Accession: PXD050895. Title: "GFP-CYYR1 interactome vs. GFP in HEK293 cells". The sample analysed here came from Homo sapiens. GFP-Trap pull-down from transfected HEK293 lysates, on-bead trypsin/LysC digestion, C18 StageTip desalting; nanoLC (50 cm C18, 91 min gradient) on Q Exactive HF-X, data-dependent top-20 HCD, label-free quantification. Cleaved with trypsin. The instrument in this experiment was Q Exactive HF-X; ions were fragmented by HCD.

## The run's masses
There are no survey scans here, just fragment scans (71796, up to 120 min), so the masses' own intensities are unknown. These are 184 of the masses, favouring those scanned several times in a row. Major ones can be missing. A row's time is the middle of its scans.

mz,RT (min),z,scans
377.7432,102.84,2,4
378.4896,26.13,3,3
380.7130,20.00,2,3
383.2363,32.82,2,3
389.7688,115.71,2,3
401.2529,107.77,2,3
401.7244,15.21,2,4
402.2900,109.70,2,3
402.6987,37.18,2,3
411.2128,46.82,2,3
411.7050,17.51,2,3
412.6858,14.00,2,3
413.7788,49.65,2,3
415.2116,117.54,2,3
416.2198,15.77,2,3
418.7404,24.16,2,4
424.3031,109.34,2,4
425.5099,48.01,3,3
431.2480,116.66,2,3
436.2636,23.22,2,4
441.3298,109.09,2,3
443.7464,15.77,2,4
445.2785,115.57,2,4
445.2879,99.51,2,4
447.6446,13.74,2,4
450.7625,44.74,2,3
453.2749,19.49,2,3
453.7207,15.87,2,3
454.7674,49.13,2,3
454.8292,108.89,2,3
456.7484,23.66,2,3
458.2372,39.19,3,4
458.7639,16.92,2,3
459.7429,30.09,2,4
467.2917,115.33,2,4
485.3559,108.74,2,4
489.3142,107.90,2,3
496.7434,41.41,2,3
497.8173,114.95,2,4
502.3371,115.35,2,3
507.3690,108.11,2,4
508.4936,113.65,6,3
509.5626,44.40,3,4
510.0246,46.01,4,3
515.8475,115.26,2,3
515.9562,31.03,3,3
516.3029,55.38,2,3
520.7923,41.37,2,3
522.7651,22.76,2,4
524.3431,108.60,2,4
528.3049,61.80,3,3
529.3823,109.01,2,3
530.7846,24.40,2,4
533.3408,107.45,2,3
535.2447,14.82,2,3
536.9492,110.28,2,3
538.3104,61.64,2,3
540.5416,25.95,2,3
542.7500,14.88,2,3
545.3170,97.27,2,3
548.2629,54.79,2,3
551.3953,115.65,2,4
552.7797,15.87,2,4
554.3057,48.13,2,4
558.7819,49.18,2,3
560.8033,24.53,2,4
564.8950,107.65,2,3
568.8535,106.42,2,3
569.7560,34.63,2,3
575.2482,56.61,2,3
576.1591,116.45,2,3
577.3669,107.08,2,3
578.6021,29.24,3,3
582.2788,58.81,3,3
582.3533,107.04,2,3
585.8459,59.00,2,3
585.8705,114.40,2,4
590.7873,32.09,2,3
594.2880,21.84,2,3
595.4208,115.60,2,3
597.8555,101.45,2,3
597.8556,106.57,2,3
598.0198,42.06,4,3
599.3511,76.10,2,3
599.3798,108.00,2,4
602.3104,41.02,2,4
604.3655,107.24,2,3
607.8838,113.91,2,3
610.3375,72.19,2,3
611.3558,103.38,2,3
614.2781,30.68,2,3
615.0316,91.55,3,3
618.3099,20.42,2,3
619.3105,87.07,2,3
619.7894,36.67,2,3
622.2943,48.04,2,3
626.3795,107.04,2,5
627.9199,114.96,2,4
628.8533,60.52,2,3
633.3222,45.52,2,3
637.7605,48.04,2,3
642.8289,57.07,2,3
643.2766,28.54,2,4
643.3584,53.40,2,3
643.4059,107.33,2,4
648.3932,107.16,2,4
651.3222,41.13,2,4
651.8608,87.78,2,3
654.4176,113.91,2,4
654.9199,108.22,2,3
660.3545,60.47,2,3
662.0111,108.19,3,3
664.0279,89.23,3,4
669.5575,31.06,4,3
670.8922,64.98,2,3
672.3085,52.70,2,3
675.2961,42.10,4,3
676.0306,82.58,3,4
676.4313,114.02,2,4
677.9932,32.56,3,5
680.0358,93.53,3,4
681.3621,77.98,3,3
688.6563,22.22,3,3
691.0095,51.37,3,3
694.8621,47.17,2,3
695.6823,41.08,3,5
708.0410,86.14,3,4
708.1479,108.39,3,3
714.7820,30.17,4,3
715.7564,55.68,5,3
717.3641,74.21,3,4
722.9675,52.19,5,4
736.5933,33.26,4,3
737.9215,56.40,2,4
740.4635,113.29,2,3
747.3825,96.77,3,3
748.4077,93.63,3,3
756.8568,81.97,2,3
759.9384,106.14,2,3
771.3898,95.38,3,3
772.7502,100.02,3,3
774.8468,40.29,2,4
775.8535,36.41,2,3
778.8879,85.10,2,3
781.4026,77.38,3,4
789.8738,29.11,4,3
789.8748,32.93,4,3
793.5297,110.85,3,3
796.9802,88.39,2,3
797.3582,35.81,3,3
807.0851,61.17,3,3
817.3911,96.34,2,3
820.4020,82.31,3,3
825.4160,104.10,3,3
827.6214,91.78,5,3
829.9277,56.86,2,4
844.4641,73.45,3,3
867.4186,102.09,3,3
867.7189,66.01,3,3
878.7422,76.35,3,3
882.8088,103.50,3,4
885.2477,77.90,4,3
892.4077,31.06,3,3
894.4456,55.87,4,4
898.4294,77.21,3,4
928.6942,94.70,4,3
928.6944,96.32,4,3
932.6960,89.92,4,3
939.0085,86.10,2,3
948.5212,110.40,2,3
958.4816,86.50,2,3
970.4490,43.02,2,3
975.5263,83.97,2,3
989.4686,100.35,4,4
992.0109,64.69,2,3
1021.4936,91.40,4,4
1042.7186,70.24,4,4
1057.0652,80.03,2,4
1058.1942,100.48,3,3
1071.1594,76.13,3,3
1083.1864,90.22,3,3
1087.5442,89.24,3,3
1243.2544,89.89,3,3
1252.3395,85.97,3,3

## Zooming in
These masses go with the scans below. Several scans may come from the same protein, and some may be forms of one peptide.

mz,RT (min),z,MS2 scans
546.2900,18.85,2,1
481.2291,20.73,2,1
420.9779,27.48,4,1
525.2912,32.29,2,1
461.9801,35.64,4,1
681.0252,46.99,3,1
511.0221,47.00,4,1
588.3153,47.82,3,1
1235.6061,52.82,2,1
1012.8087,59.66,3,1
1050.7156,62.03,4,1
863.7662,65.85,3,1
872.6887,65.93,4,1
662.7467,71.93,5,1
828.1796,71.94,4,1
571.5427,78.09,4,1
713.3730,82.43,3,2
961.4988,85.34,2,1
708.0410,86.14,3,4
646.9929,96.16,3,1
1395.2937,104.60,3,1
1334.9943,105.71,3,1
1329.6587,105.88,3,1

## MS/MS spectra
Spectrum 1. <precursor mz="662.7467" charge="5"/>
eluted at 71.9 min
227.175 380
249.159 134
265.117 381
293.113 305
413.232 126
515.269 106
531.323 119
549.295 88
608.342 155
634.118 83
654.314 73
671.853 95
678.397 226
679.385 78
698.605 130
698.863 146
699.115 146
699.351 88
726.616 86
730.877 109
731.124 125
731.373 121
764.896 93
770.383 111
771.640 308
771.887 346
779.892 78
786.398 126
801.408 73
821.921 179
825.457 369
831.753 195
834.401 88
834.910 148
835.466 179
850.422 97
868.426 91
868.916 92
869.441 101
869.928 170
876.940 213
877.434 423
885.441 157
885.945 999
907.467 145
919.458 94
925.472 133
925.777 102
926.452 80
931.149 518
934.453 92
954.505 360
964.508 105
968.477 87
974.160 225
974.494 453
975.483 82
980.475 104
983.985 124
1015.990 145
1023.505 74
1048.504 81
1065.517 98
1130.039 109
Fragment annotation: 531.323 (y4) | 678.397 (y5 +F) | 825.457 (y6 +F) | 413.232 (y6^2) | 954.505 (y7 +E) | 925.472 (y15^2) | 831.753 (y20^3) | 869.441 (y21^3 +L) | 907.467 (y22^3 +N) | 931.149 (y23^3 +A) | 974.160 (y24^3 +E) | 227.175 (b2 +LL) | 730.877 (b12^2) | 731.373 (b12^2 isotope) | 974.494 (y24^3 isotope)
Matches:
- LLYEANLPENFRRPQTDQAVEFFIRDK	probable
From: Stromal membrane-associated protein 1 (SMAP1, Q8IYB5)

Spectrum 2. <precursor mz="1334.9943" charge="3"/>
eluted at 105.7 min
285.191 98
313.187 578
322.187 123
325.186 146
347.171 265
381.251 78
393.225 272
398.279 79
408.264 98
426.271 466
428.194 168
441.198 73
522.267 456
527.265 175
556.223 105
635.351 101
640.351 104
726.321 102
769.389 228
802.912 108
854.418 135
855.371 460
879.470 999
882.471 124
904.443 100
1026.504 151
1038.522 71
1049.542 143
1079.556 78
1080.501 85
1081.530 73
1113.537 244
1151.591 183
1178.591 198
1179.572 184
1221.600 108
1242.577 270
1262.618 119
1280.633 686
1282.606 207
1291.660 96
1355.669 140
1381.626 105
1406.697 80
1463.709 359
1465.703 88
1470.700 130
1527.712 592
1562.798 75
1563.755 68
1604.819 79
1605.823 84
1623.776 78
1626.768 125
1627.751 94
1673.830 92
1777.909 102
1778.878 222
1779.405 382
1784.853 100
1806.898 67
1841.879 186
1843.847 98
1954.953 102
Fragment annotation: 322.187 (y2 +FR) | 393.225 (y3 +A) | 522.267 (y4 +E) | 635.351 (y5 +I) | 879.470 (y7 +PF) | 1026.504 (y8 +M(+15.99)) | 1113.537 (y9 +S) | 1242.577 (y10 +E) | 1355.669 (y11 +I) | 1470.700 (y12 +D) | 1527.712 (y13 +G) | 1626.768 (y14 +V) | 1784.853 (y16 +GT) | 1841.879 (y17 +G) | 1954.953 (y18 +L) | 313.187 (b3 +QAL) | 426.271 (b4 +I) | 1038.522 (b10) | 1151.591 (b11 +L) | 1280.633 (b12 +E) | 1604.819 (b15 +PQV) | 1806.898 (b17 +CV) | 1049.542 (y9-CH4SO) | 1291.660 (y11-CH4SO) | 1406.697 (y12-CH4SO) | 1463.709 (y13-CH4SO) | 408.264 (b4-H2O) | 1262.618 (b12-H2O) | 285.191 (a3) | 398.279 (a4) | 325.186 (internal-PQV) | 428.194 (internal-PQVC) | 441.198 (internal-PVDE) | 527.265 (internal-PQVCV) | 556.223 (internal-PVDED) | 640.351 (internal-PQVCVI) | 1605.823 (b15 isotope)
Matches:
- QALIPVDEDGLEPQVCVIELGGTVGDIESM(+15.99)PFIEAFR	confident
From: CTP synthase 1 (CTPS1, P17812)

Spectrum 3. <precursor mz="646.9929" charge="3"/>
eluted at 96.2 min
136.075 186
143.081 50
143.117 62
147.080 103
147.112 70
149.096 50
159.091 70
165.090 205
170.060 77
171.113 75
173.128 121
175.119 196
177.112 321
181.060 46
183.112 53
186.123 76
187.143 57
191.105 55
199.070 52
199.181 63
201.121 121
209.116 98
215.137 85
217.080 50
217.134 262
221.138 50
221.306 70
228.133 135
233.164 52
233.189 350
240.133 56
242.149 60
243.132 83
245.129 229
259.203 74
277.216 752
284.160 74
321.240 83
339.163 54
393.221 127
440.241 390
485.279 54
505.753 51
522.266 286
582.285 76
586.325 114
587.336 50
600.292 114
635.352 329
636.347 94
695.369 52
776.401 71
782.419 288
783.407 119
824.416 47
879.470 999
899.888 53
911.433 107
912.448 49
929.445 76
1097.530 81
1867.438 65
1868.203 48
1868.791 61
Relative to scan 2, this peptide measures about 2064.00 Da lighter. The peaks in common include scan 2's y3, y4, y5 and y7.
Fragment annotation: 175.119 (y1 +R) | 393.221 (y3 +AF) | 522.266 (y4 +E) | 635.352 (y5 +I) | 782.419 (y6 +F) | 879.470 (y7 +P) | 440.241 (y7^2) | 505.753 (y8^2 +M) | 1097.530 (y9 +S) | 171.113 (b2 +LG) | 228.133 (b3 +G) | 485.279 (b6 +TVG) | 600.292 (b7 +D) | 929.445 (b10 +IES) | 582.285 (b7-H2O) | 695.369 (b8-H2O) | 824.416 (b9-H2O) | 911.433 (b10-H2O) | 143.117 (a2) | 173.128 (internal-TV-CO) | 183.112 (internal-TV-H2O) | 199.070 (internal-ES-H2O) | 201.121 (internal-TV) | 215.137 (internal-IE-CO) | 217.080 (internal-ES) | 217.134 (internal-PF-CO) | 243.132 (internal-IE) | 245.129 (internal-PF)
Matches:
- LGGTVGDIESMPFIEAFR	confident
From: CTP synthase 1 (CTPS1, P17812)

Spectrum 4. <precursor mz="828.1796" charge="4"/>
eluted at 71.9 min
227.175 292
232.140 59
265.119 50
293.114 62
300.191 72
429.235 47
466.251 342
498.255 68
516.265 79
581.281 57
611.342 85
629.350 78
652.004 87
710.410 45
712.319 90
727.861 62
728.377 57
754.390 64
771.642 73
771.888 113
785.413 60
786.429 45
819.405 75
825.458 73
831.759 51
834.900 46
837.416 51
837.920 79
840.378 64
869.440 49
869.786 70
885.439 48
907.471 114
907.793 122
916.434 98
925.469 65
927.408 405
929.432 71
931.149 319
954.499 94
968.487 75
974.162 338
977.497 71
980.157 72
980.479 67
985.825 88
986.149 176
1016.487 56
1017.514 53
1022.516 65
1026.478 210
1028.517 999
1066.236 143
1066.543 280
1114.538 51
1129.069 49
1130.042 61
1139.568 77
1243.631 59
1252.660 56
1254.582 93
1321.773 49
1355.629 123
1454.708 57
Same neutral mass as scan 1, at another charge and at about the same time. Recurring here: scan 1's y6, y7, y15^2, y20^3, y21^3, y22^3, y23^3 and y24^3.
Fragment annotation: 825.458 (y6) | 954.499 (y7 +E) | 1252.660 (y10 +QAV) | 925.469 (y15^2) | 831.759 (y20^3) | 869.440 (y21^3 +L) | 907.471 (y22^3 +N) | 931.149 (y23^3 +A) | 974.162 (y24^3 +E) | 1028.517 (y25^3 +Y) | 771.642 (y25^4) | 227.175 (b2 +LL) | 1129.069 (b19^2) | 1139.568 (b10-H2O) | 771.888 (y25^4 isotope)
Matches:
- LLYEANLPENFRRPQTDQAVEFFIRDK	probable
From: Stromal membrane-associated protein 1 (SMAP1, Q8IYB5)

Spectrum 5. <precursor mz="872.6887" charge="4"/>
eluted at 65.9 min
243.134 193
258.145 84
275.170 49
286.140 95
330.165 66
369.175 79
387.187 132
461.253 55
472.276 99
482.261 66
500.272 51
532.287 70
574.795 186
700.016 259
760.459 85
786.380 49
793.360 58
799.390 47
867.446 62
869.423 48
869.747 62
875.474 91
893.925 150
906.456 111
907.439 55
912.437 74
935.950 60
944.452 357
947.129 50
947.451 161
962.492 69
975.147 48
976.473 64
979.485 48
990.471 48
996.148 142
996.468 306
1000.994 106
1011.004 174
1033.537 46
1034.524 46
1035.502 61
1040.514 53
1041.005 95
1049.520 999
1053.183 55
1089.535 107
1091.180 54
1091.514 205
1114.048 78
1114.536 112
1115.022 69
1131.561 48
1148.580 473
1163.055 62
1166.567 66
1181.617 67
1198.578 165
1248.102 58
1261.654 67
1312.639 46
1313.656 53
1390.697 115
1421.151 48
Fragment annotation: 275.170 (y2 +QK) | 461.253 (y3 +W) | 532.287 (y4 +A) | 1313.656 (y10) | 786.380 (y12^2 +EE) | 893.925 (y14^2 +SQ) | 944.452 (y15^2 +T) | 1000.994 (y16^2 +I) | 1049.520 (y17^2 +P) | 700.016 (y17^3) | 1114.048 (y18^2 +E) | 243.134 (b2 +LE) | 760.459 (b6) | 875.474 (b7 +D) | 1148.580 (b10 +SAD) | 574.795 (b10^2) | 1261.654 (b11 +L) | 1390.697 (b12 +E) | 1114.536 (b28^3) | 258.145 (y2-NH3) | 935.950 (y15-NH3^2) | 1040.514 (y17-H2O^2) | 1041.005 (y17-NH3^2) | 1131.561 (b10-NH3) | 387.187 (internal-IDSA)
Matches:
- LEIKYIDSADLEPITSQEEPVRYHEAWQK	confident
From: CTP synthase 1 (CTPS1, P17812)

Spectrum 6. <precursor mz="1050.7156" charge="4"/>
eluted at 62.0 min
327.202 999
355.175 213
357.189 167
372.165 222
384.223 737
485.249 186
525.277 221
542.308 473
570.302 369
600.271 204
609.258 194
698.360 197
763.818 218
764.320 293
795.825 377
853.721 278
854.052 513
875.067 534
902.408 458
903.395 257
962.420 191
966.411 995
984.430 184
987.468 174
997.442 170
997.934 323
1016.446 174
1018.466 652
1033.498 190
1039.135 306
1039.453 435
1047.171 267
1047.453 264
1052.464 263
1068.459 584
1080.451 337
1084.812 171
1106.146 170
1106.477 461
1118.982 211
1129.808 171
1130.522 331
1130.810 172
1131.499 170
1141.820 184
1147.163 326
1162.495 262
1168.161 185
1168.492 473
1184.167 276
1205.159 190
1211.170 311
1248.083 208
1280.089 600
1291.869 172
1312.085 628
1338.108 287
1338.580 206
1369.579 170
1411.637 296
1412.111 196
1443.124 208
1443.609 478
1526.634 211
Fragment annotation: 966.411 (y9) | 1080.451 (y10 +N) | 609.258 (y11^2 +H) | 1443.609 (y13 +PE) | 795.825 (y14^2 +M(+15.99)) | 1118.982 (y20^2) | 1162.495 (y21^2 +S) | 1312.085 (y24^2 +PTT) | 875.067 (y24^3) | 1369.579 (y25^2 +D) | 1443.124 (y26^2 +F) | 962.420 (y26^3) | 1039.135 (y28^3 +TE) | 1106.146 (y30^3 +NS) | 1129.808 (y31^3 +A) | 1168.161 (y32^3 +D) | 1291.869 (y35^3 +GWQ) | 997.442 (y36^4 +L) | 327.202 (b3 +NVL) | 384.223 (b4 +G) | 570.302 (b5 +W) | 698.360 (b6 +Q) | 1248.083 (b23^2) | 1526.634 (y14-CH4SO) | 1280.089 (y24-CH4SO^2) | 1068.459 (b10-NH3) | 542.308 (a5) | 357.189 (internal-LGW) | 372.165 (internal-GWQ) | 485.249 (internal-LGWQ) | 1106.477 (y30^3 isotope) | 1168.492 (y32^3 isotope)
Matches:
- NVLGWQDANSTEFDPTTSHPVVVDM(+15.99)PEHNPGQM(+31.99)GGTMR	unlikely
- NVLGWQDANSTEFDPTTSHPVVVDM(+15.99)PEHNPGQMGGTM(+31.99)R	unlikely
From: CTP synthase 1 (CTPS1, P17812), if the peptide is right

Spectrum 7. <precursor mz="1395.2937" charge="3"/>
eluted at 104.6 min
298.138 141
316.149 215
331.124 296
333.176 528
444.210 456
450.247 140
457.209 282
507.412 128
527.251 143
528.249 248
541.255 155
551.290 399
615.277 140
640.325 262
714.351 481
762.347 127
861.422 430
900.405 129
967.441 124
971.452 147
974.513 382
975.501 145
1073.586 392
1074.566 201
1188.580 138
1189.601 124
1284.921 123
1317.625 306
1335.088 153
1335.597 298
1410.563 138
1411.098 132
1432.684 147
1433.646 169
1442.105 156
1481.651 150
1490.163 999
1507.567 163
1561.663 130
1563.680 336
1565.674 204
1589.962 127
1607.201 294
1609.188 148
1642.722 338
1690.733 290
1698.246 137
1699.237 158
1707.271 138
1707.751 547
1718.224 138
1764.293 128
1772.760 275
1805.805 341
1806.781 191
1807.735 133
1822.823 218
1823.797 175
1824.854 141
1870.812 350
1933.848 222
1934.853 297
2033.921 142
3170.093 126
Fragment annotation: nothing assigned
Matches: unidentified

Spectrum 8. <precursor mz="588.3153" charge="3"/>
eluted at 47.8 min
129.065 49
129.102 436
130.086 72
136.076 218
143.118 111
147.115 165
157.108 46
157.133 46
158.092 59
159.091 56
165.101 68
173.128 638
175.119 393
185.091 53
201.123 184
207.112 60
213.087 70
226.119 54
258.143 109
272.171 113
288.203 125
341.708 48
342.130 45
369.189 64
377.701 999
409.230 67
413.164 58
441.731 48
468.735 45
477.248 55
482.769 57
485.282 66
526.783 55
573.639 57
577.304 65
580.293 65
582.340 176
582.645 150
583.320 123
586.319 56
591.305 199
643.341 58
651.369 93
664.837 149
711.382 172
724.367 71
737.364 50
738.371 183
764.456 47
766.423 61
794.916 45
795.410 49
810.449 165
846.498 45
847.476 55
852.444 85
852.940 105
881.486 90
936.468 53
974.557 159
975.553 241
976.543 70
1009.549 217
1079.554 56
Fragment annotation: 175.119 (y1 +R) | 288.203 (y2 +I) | 582.340 (y4 +FF) | 711.382 (y5 +E) | 810.449 (y6 +V) | 881.486 (y7 +A) | 1009.549 (y8 +Q) | 157.108 (b2^2 +RR) | 377.701 (b6^2) | 441.731 (b7^2 +Q) | 477.248 (b8^2 +A) | 526.783 (b9^2 +V) | 591.305 (b10^2 +E) | 664.837 (b11^2 +F) | 738.371 (b12^2 +F) | 794.916 (b13^2 +I) | 158.092 (y1-NH3) | 795.410 (y13-NH3^2) | 737.364 (b6-NH3) | 369.189 (b6-NH3^2) | 936.468 (b8-NH3) | 468.735 (b8-NH3^2) | 582.645 (precursor-NH3^3) | 226.119 (internal-PQ)
Matches:
- RRPQTDQAVEFFIR	confident
From: Stromal membrane-associated protein 1 (SMAP1, Q8IYB5)

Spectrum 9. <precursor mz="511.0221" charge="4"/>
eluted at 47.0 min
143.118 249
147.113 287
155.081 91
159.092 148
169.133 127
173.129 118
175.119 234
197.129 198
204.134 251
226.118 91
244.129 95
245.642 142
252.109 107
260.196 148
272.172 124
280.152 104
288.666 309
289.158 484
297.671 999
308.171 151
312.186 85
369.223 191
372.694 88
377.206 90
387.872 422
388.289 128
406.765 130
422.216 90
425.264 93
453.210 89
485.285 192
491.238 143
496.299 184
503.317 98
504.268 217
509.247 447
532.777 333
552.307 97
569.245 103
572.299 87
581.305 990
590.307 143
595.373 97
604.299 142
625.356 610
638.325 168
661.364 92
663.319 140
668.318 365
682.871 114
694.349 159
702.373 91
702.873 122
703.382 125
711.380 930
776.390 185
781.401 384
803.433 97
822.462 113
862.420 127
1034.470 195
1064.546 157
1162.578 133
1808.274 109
Fragment annotation: 147.113 (y1 +K) | 204.134 (y2 +G) | 803.433 (y8) | 504.268 (y10^2 +GF) | 1064.546 (y11 +G) | 532.777 (y11^2) | 581.305 (y12^2 +P) | 387.872 (y12^3) | 569.245 (b6) | 668.318 (b7 +V) | 781.401 (b8 +L) | 572.299 (y12-H2O^2)
Matches:
- LCSAHGVLVPGGFGVRGTEGK	confident
From: CTP synthase 1 (CTPS1, P17812)
Likely co-fragmented peptide: GIHNSIGDYRWQLDKIK (4+, m/z 511.53): 260.196 (y2) | 308.171 (b3) | 388.289 (y3) | 422.216 (b4) | 503.317 (y4) | 509.247 (b5)

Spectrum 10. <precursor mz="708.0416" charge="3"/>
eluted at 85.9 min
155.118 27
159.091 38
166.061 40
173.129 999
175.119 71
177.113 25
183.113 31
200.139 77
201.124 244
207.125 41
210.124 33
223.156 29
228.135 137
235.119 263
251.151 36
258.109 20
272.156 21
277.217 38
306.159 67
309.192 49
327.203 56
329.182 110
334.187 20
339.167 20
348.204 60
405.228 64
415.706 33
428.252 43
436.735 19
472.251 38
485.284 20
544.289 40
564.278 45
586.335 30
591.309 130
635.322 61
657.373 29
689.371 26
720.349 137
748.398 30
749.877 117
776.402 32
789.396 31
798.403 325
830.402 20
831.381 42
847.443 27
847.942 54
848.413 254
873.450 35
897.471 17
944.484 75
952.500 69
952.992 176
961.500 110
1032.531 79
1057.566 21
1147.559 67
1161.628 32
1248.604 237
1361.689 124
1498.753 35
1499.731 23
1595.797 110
Fragment annotation: 175.119 (y1 +R) | 306.159 (y2 +M) | 405.228 (y3 +V) | 591.309 (y4 +W) | 720.349 (y5 +E) | 848.413 (y6 +Q) | 961.500 (y7 +I) | 1032.531 (y8 +A) | 1147.559 (y9 +D) | 1248.604 (y10 +T) | 1361.689 (y11 +I) | 1498.753 (y12 +H) | 749.877 (y12^2) | 1595.797 (y13 +P) | 798.403 (y13^2) | 847.942 (y14^2 +V) | 897.471 (y15^2 +V) | 201.124 (b2 +TV) | 329.182 (b3 +Q) | 428.252 (b4 +V) | 1161.628 (b11) | 830.402 (y6-H2O) | 831.381 (y6-NH3) | 415.706 (y6-H2O^2) | 789.396 (y13-H2O^2) | 952.500 (y16-H2O^2) | 952.992 (y16-NH3^2) | 183.113 (b2-H2O) | 173.129 (a2) | 200.139 (internal-VQ-CO) | 207.125 (internal-PH-CO) | 223.156 (internal-HI-CO) | 228.135 (internal-VQ) | 235.119 (internal-PH) | 251.151 (internal-HI) | 258.109 (internal-QE) | 327.203 (internal-VQV) | 334.187 (internal-VPH) | 348.204 (internal-PHI) | 564.278 (internal-PHITD) | 159.091 (Imm-W)
Matches:
- TVQVVPHITDAIQEWVMR	confident
From: CTP synthase 1 (CTPS1, P17812)

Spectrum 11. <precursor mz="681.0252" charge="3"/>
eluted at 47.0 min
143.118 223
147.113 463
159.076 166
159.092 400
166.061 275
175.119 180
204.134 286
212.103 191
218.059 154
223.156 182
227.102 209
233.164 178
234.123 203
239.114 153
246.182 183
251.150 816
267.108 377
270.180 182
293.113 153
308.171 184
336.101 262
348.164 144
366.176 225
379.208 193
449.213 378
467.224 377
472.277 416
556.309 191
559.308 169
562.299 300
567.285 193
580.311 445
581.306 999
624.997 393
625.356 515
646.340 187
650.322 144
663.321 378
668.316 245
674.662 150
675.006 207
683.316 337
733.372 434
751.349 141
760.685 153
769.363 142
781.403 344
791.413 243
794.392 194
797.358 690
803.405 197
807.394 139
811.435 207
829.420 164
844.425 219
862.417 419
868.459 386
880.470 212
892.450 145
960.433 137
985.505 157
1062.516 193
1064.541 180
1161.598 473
The same neutral mass as scan 9, at another charge and at about the same time. The peaks in common include that scan's b7, b8, y1, y2, y11 and y12^2.
Fragment annotation: 147.113 (y1 +K) | 204.134 (y2 +G) | 1064.541 (y11) | 1161.598 (y12 +P) | 581.306 (y12^2) | 668.316 (b7) | 781.403 (b8 +L) | 880.470 (b9 +V)
Matches:
- LCSAHGVLVPGGFGVRGTEGK	probable
From: CTP synthase 1 (CTPS1, P17812)

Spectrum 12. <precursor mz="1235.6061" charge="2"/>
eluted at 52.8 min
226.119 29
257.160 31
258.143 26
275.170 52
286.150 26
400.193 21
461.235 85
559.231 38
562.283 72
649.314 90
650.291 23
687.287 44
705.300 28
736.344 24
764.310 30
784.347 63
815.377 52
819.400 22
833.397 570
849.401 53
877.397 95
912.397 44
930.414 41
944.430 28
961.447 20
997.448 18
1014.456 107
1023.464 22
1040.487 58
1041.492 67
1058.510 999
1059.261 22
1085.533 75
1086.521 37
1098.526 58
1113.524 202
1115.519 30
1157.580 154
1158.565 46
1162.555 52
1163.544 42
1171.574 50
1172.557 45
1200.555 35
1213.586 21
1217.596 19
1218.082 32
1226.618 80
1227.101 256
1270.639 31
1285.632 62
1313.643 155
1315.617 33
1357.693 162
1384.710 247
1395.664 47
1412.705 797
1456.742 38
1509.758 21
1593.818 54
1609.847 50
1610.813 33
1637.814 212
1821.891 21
Fragment annotation: 275.170 (y2 +QK) | 461.235 (y4 +GE) | 562.283 (y5 +T) | 649.314 (y6 +S) | 736.344 (y7 +S) | 833.397 (y8 +P) | 961.447 (y9 +Q) | 1058.510 (y10 +P) | 1157.580 (y11 +V) | 1357.693 (y13 +SL) | 1593.818 (y15 +HV) | 286.150 (b2 +RE) | 400.193 (b3 +N) | 764.310 (b6 +FCN) | 877.397 (b7 +I) | 1014.456 (b8 +H) | 1113.524 (b9 +V) | 1200.555 (b10 +S) | 1313.643 (b11 +L) | 1412.705 (b12 +V) | 1509.758 (b13 +P) | 1637.814 (b14 +Q) | 1821.891 (b16 +PS) | 1098.526 (b20^2) | 1162.555 (b21^2 +Q) | 257.160 (y2-H2O) | 258.143 (y2-NH3) | 944.430 (y9-NH3) | 1041.492 (y10-NH3) | 849.401 (a7) | 1085.533 (a9) | 1172.557 (a10) | 1384.710 (a12) | 1227.101 (precursor-NH3^2) | 226.119 (internal-PQ) | 559.231 (internal-PSSTGE)
Matches:
- RENFCNIHVSLVPQPSSTGEQK	confident
From: CTP synthase 1 (CTPS1, P17812)

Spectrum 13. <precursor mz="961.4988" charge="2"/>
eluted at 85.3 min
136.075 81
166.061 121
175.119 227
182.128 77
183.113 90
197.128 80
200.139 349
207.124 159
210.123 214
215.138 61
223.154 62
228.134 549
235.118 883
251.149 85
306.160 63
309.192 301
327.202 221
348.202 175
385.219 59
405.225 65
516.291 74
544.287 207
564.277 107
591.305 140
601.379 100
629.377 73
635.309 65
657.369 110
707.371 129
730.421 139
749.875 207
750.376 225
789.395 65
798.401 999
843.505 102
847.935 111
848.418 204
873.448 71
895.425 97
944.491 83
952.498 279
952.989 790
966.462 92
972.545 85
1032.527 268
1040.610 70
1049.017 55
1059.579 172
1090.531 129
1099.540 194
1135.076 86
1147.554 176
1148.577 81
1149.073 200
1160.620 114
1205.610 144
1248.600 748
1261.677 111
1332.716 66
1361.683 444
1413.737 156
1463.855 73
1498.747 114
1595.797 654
Relative to scan 10, the neutral mass is about 200.12 Da lighter. Shared peaks include scan 10's y9, y10, y11, y12, y12^2, y13, y13^2 and y14^2. Shifted by that mass: scan 10's b4 to 228.134 (b2 here).
Fragment annotation: 175.119 (y1 +R) | 306.160 (y2 +M) | 405.225 (y3 +V) | 591.305 (y4 +W) | 1032.527 (y8) | 1147.554 (y9 +D) | 1248.600 (y10 +T) | 1361.683 (y11 +I) | 1498.747 (y12 +H) | 749.875 (y12^2) | 1595.797 (y13 +P) | 798.401 (y13^2) | 847.935 (y14^2 +V) | 228.134 (b2 +QV) | 327.202 (b3 +V) | 789.395 (y13-H2O^2) | 210.123 (b2-H2O) | 309.192 (b3-H2O) | 544.287 (b5-NH3) | 657.369 (b6-NH3) | 873.448 (b8-NH3) | 944.491 (b9-NH3) | 200.139 (a2) | 952.498 (precursor-H2O^2) | 952.989 (precursor-NH3^2) | 197.128 (internal-VP) | 207.124 (internal-PH-CO) | 215.138 (internal-IT) | 223.154 (internal-HI-CO) | 235.118 (internal-PH) | 251.149 (internal-HI) | 348.202 (internal-PHI) | 564.277 (internal-PHITD) | 635.309 (internal-PHITDA) | 750.376 (y12^2 isotope)
Matches:
- QVVPHITDAIQEWVMR	confident
From: CTP synthase 1 (CTPS1, P17812)

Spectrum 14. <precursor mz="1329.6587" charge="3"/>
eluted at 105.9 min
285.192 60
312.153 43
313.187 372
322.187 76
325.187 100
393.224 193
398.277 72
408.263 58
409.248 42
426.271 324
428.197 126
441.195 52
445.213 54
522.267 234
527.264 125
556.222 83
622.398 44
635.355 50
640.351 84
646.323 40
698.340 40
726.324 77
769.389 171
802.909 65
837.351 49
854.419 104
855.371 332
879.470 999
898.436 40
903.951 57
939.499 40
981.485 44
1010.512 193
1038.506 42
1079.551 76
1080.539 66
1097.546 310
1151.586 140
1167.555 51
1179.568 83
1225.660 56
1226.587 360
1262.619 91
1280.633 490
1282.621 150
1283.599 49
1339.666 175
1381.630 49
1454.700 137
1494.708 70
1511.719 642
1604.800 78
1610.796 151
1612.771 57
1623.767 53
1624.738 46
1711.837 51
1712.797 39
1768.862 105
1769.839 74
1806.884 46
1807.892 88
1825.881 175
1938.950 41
Relative to scan 2, this peptide measures about 16.01 Da lighter. Shared peaks include scan 2's b12, b15, b17, y2, y3, y4, y5 and y7. Shifted by that mass: scan 2's y8 to 1010.512, y9 to 1097.546, y10 to 1226.587, y11 to 1339.666, y12 to 1454.700.
Fragment annotation: 322.187 (y2 +FR) | 393.224 (y3 +A) | 522.267 (y4 +E) | 635.355 (y5 +I) | 879.470 (y7 +PF) | 1010.512 (y8 +M) | 1097.546 (y9 +S) | 1226.587 (y10 +E) | 1339.666 (y11 +I) | 1454.700 (y12 +D) | 1511.719 (y13 +G) | 1610.796 (y14 +V) | 1711.837 (y15 +T) | 1768.862 (y16 +G) | 1825.881 (y17 +G) | 1938.950 (y18 +L) | 313.187 (b3 +QAL) | 426.271 (b4 +I) | 622.398 (b6 +PV) | 981.485 (b9 +DED) | 1038.506 (b10 +G) | 1151.586 (b11 +L) | 1280.633 (b12 +E) | 1604.800 (b15 +PQV) | 1806.884 (b17 +CV) | 1494.708 (y13-NH3) | 1807.892 (y17-H2O) | 408.263 (b4-H2O) | 409.248 (b4-NH3) | 1262.619 (b12-H2O) | 285.192 (a3) | 398.277 (a4) | 312.153 (internal-PVD) | 325.187 (internal-PQV) | 428.197 (internal-PQVC) | 441.195 (internal-PVDE) | 445.213 (internal-CVIE) | 527.264 (internal-PQVCV) | 556.222 (internal-PVDED) | 640.351 (internal-PQVCVI)
Matches:
- QALIPVDEDGLEPQVCVIELGGTVGDIESMPFIEAFR	confident
From: CTP synthase 1 (CTPS1, P17812)

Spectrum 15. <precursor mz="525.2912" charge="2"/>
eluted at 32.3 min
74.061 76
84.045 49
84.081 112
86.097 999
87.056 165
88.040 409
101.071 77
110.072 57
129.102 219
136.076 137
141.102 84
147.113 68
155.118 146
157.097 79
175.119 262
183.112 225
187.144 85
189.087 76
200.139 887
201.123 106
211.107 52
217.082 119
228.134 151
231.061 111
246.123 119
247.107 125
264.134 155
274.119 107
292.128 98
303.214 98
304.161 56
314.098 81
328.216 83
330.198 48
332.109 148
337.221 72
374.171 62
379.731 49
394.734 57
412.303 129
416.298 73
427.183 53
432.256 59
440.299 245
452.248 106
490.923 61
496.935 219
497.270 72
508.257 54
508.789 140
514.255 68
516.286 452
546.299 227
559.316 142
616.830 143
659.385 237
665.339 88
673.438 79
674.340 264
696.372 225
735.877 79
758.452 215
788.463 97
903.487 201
Fragment annotation: 175.119 (y1 +R) | 304.161 (y2 +E) | 432.256 (y3 +K) | 546.299 (y4 +N) | 659.385 (y5 +I) | 330.198 (y5^2) | 758.452 (y6 +V) | 379.731 (y6^2) | 292.128 (b2 +QY) | 274.119 (b2-H2O) | 374.171 (b3-NH3) | 101.071 (a1) | 264.134 (a2) | 516.286 (precursor-H2O^2) | 84.045 (Imm-E-H2O) | 84.081 (Imm-K-NH3) | 86.097 (Imm-L/I) | 87.056 (Imm-N) | 136.076 (Imm-Y)
Matches:
- QYVINKER	confident
From: CTP synthase 1 (CTPS1, P17812)

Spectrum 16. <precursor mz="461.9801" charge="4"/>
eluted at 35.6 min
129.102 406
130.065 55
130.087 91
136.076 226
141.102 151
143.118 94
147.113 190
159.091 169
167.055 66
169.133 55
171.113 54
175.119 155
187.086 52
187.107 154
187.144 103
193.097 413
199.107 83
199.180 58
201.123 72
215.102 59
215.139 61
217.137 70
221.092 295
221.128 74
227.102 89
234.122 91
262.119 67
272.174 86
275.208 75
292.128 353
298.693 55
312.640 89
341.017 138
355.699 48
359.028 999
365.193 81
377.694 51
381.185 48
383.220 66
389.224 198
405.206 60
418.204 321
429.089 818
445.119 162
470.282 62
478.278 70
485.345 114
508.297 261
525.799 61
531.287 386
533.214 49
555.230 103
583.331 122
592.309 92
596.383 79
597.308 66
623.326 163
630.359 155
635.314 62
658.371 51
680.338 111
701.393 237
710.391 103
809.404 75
Fragment annotation: 147.113 (y1 +K) | 596.383 (y5) | 298.693 (y5^2) | 470.282 (y8^2 +TLE) | 583.331 (y10^2 +PE) | 389.224 (y10^3) | 262.119 (b2 +NF) | 129.102 (y1-H2O) | 130.087 (y1-NH3) | 525.799 (y9-H2O^2) | 234.122 (a2)
Matches:
- NFEDSSPETLEAHKIK	probable
From: Importin-11 (IPO11, Q9UI26)

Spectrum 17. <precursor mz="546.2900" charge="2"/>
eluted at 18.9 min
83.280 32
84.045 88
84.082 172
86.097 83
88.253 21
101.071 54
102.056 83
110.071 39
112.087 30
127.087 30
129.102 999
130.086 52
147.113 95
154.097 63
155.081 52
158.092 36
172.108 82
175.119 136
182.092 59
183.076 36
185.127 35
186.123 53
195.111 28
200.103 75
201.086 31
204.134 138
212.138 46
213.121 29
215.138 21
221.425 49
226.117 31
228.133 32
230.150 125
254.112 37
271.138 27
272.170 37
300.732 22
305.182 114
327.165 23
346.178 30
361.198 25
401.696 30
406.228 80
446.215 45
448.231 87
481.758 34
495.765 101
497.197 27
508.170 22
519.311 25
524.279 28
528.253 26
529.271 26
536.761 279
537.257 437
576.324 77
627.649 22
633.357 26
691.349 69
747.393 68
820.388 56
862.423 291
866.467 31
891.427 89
Fragment annotation: 147.113 (y1 +K) | 204.134 (y2 +G) | 305.182 (y3 +T) | 406.228 (y4 +T) | 519.311 (y5 +L) | 633.357 (y6 +N) | 747.393 (y7 +N) | 862.423 (y8 +D) | 495.765 (y9^2 +K) | 230.150 (b2 +TK) | 129.102 (y1-H2O) | 130.086 (y1-NH3) | 186.123 (y2-H2O) | 212.138 (b2-H2O) | 213.121 (b2-NH3) | 327.165 (b3-H2O) | 84.082 (Imm-K-NH3) | 86.097 (Imm-L/I)
Matches:
- TKDNNLTTGK	confident
From: CTP synthase 1 (CTPS1, P17812)

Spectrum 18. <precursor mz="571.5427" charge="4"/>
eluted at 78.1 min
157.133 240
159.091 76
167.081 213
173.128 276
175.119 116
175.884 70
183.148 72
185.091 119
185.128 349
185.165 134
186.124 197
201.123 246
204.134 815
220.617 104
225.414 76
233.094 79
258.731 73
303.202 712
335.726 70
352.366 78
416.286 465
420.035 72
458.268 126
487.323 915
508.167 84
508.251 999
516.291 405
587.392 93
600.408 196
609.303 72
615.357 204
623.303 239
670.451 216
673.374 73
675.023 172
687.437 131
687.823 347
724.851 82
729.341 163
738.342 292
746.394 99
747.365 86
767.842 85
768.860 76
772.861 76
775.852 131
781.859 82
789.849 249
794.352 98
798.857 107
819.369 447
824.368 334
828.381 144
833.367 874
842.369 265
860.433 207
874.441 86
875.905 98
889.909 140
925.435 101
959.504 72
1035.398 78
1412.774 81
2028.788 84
Fragment annotation: 204.134 (y2 +GK) | 303.202 (y3 +V) | 416.286 (y4 +L) | 487.323 (y5 +A) | 600.408 (y6 +I) | 687.437 (y7 +S) | 675.023 (y18^3) | 798.857 (b13^2) | 842.369 (b14^2 +S) | 186.124 (y2-H2O) | 687.823 (b11-H2O^2) | 738.342 (b12-H2O^2) | 789.849 (b13-H2O^2) | 833.367 (b14-H2O^2) | 889.909 (b15-H2O^2) | 925.435 (b16-H2O^2) | 233.094 (a2) | 157.133 (internal-IA-CO) | 173.128 (internal-SI-CO) | 185.128 (internal-IA) | 201.123 (internal-SI)
Matches:
- EMADRYDRLLETCSIALVGK	probable
From: CTP synthase 1 (CTPS1, P17812)

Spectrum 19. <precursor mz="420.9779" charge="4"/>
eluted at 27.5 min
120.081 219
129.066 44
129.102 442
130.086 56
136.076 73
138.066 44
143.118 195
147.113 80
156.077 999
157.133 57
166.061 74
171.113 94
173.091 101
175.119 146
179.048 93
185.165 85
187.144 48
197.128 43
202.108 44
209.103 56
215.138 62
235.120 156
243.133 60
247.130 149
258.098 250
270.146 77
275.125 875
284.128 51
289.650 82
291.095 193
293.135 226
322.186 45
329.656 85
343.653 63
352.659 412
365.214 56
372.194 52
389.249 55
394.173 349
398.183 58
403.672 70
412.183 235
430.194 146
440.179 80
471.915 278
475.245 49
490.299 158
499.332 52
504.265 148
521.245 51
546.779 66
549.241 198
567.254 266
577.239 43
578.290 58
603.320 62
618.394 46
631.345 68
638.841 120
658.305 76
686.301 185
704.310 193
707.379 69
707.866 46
Fragment annotation: 175.119 (y1 +R) | 389.249 (y3 +TL) | 490.299 (y4 +T) | 618.394 (y5 +K) | 546.779 (y9^2) | 603.320 (y10^2 +L) | 638.841 (y11^2 +A) | 471.915 (y12^3 +H) | 504.265 (y13^3 +P) | 171.113 (b2 +VA) | 365.214 (y6-H2O^2) | 143.118 (a2)
Matches:
- VAPHALSEEEKTTLR	confident
From: Importin-11 (IPO11, Q9UI26)

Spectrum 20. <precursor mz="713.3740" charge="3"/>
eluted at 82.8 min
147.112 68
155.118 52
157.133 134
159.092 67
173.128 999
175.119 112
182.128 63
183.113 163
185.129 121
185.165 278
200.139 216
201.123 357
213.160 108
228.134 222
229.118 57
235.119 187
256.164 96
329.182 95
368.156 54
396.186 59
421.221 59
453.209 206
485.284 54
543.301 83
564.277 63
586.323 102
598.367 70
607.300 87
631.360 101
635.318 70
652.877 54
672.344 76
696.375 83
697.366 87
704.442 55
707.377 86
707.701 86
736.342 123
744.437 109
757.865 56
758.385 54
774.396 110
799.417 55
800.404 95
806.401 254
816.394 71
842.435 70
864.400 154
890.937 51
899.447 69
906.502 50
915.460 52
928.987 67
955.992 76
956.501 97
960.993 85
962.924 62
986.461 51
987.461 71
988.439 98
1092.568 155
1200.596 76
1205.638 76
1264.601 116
Compared with scan 10, the neutral mass is about 16.00 Da heavier. The peaks in common include that scan's b2, b3 and y1. Shifted by that mass: that scan's y3 to 421.221, y4 to 607.300, y5 to 736.342, y6 to 864.400, y10 to 1264.601.
Fragment annotation: 175.119 (y1 +R) | 421.221 (y3 +VM(+15.99)) | 607.300 (y4 +W) | 736.342 (y5 +E) | 864.400 (y6 +Q) | 1264.601 (y10) | 757.865 (y12^2 +HI) | 806.401 (y13^2 +P) | 201.123 (b2 +TV) | 329.182 (b3 +Q) | 543.301 (y4-CH4SO) | 672.344 (y5-CH4SO) | 800.404 (y6-CH4SO) | 1200.596 (y10-CH4SO) | 774.396 (y13-CH4SO^2) | 183.113 (b2-H2O) | 173.128 (a2) | 707.701 (precursor-NH3^3) | 564.277 (internal-PHITD) | 159.092 (Imm-W)
Matches:
- TVQVVPHITDAIQEWVM(+15.99)R	confident
From: CTP synthase 1 (CTPS1, P17812)

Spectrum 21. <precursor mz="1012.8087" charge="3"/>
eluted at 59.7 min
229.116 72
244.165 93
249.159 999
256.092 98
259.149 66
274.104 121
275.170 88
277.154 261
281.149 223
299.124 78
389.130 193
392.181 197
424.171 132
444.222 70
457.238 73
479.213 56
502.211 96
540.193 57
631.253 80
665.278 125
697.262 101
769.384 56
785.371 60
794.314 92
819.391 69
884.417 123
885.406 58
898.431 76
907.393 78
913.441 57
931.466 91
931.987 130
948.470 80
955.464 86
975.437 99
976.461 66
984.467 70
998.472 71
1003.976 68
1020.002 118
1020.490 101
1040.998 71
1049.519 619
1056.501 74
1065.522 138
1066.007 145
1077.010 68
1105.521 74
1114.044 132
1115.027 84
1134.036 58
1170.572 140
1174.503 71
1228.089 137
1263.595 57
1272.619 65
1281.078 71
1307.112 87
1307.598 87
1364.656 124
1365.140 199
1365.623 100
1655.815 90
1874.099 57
Fragment annotation: nothing assigned
Matches: not identified

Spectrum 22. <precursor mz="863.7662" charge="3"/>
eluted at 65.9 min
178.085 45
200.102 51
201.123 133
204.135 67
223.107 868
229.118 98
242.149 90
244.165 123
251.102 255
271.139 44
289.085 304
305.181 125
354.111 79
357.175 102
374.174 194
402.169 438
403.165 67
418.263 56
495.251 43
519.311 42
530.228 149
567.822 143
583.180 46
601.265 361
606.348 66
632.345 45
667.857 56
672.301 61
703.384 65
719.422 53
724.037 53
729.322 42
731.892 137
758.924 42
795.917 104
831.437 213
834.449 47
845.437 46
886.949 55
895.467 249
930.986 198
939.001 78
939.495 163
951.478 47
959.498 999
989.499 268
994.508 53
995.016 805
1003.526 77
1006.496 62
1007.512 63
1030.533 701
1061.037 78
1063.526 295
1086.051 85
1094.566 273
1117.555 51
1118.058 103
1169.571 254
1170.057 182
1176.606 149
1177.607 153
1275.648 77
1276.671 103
Fragment annotation: 567.822 (y11^2) | 632.345 (y12^2 +E) | 667.857 (y13^2 +A) | 703.384 (y14^2 +A) | 731.892 (y15^2 +G) | 795.917 (y16^2 +Q) | 831.437 (y17^2 +A) | 895.467 (y18^2 +Q) | 930.986 (y19^2 +A) | 959.498 (y20^2 +G) | 995.016 (y21^2 +A) | 1030.533 (y22^2 +A) | 1094.566 (y23^2 +Q) | 289.085 (b2 +(+42.01)-MD) | 402.169 (b3 +L) | 530.228 (b4 +Q) | 601.265 (b5 +A) | 672.301 (b6 +A) | 729.322 (b7 +G) | 719.422 (y7-H2O) | 886.949 (y18-NH3^2) | 1086.051 (y23-NH3^2) | 374.174 (a3) | 200.102 (internal-QA) | 201.123 (internal-DL-CO) | 229.118 (internal-DL) | 242.149 (internal-LQ) | 271.139 (internal-QAA) | 357.175 (internal-DLQ)
Matches:
- (+42.01)-MDLQAAGAQAQGAAEPSRGPPLPSAR	confident
From: Coordinator of PRMT5 and differentiation stimulator (COPRS, Q9NQ92)

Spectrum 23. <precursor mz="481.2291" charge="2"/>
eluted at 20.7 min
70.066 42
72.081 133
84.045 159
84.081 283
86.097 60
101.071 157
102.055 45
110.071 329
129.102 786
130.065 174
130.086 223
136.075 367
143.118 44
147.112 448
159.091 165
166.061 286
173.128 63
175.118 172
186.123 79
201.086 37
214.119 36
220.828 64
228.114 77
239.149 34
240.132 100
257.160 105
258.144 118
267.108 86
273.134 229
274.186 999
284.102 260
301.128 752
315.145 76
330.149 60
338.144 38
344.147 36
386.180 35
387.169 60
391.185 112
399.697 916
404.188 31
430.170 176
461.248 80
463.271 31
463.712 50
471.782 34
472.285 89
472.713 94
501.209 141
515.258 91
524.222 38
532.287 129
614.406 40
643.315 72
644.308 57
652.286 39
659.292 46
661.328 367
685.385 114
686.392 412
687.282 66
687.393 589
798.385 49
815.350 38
Fragment annotation: 147.112 (y1 +K) | 461.248 (y3 +WQ) | 532.287 (y4 +A) | 661.328 (y5 +E) | 798.385 (y6 +H) | 399.697 (y6^2) | 301.128 (b2 +YH) | 430.170 (b3 +E) | 501.209 (b4 +A) | 687.282 (b5 +W) | 344.147 (b5^2) | 815.350 (b6 +Q) | 129.102 (y1-H2O) | 130.086 (y1-NH3) | 257.160 (y2-H2O) | 258.144 (y2-NH3) | 515.258 (y4-NH3) | 643.315 (y5-H2O) | 644.308 (y5-NH3) | 391.185 (y6-NH3^2) | 273.134 (a2) | 659.292 (a5) | 472.713 (precursor-NH3^2) | 201.086 (internal-EA) | 267.108 (internal-HE) | 315.145 (internal-WQ) | 338.144 (internal-HEA) | 386.180 (internal-AWQ) | 524.222 (internal-HEAW) | 84.045 (Imm-E-H2O) | 84.081 (Imm-K-NH3) | 101.071 (Imm-Q) | 102.055 (Imm-E) | 110.071 (Imm-H) | 136.075 (Imm-Y) | 159.091 (Imm-W)
Matches:
- YHEAWQK	confident
From: CTP synthase 1 (CTPS1, P17812)

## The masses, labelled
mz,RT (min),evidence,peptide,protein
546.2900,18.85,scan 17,TKDNNLTTGK,CTPS1
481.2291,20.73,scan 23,YHEAWQK,CTPS1
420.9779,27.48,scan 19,VAPHALSEEEKTTLR,IPO11
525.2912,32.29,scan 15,QYVINKER,CTPS1
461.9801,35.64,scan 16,NFEDSSPETLEAHKIK,IPO11
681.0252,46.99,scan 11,LCSAHGVLVPGGFGVRGTEGK,CTPS1
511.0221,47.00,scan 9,LCSAHGVLVPGGFGVRGTEGK,CTPS1
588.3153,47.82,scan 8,RRPQTDQAVEFFIR,SMAP1
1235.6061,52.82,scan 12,RENFCNIHVSLVPQPSSTGEQK,CTPS1
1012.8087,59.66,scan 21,unassigned,-
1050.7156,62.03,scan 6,NVLGWQDANSTEFDPTTSHPVVVDM(+15.99)PEHNPGQM(+31.99)GGTMR (only a guess),"CTPS1, if the peptide is right"
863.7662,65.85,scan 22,(+42.01)-MDLQAAGAQAQGAAEPSRGPPLPSAR,COPRS
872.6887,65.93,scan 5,LEIKYIDSADLEPITSQEEPVRYHEAWQK,CTPS1
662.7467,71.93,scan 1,LLYEANLPENFRRPQTDQAVEFFIRDK,SMAP1
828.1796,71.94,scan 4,LLYEANLPENFRRPQTDQAVEFFIRDK,SMAP1
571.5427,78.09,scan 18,EMADRYDRLLETCSIALVGK,CTPS1
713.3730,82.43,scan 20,TVQVVPHITDAIQEWVM(+15.99)R,CTPS1
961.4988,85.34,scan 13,QVVPHITDAIQEWVMR,CTPS1
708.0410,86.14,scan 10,TVQVVPHITDAIQEWVMR,CTPS1
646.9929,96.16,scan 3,LGGTVGDIESMPFIEAFR,CTPS1
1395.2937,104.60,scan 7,unassigned,-
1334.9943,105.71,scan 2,QALIPVDEDGLEPQVCVIELGGTVGDIESM(+15.99)PFIEAFR,CTPS1
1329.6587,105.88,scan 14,QALIPVDEDGLEPQVCVIELGGTVGDIESMPFIEAFR,CTPS1

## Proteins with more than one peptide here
- Scans 1, 4 and 8: 2 peptides of Stromal membrane-associated protein 1 (SMAP1, Q8IYB5). These scans cover residues 96-122 of its 467 residues.
- Scans 2, 3, 5, 9, 10, 11, 12, 13, 14, 15, 17, 18, 20 and 23: 11 peptides of CTP synthase 1 (CTPS1, P17812). These scans cover residues 83-92, 95-102, 110-164, 172-193, 287-306 and 332-381 of its 591 residues. Scan 6 may belong here too.
- Scans 16 and 19: 2 peptides of Importin-11 (IPO11, Q9UI26). These scans cover residues 77-91 and 338-353 of its 975 residues.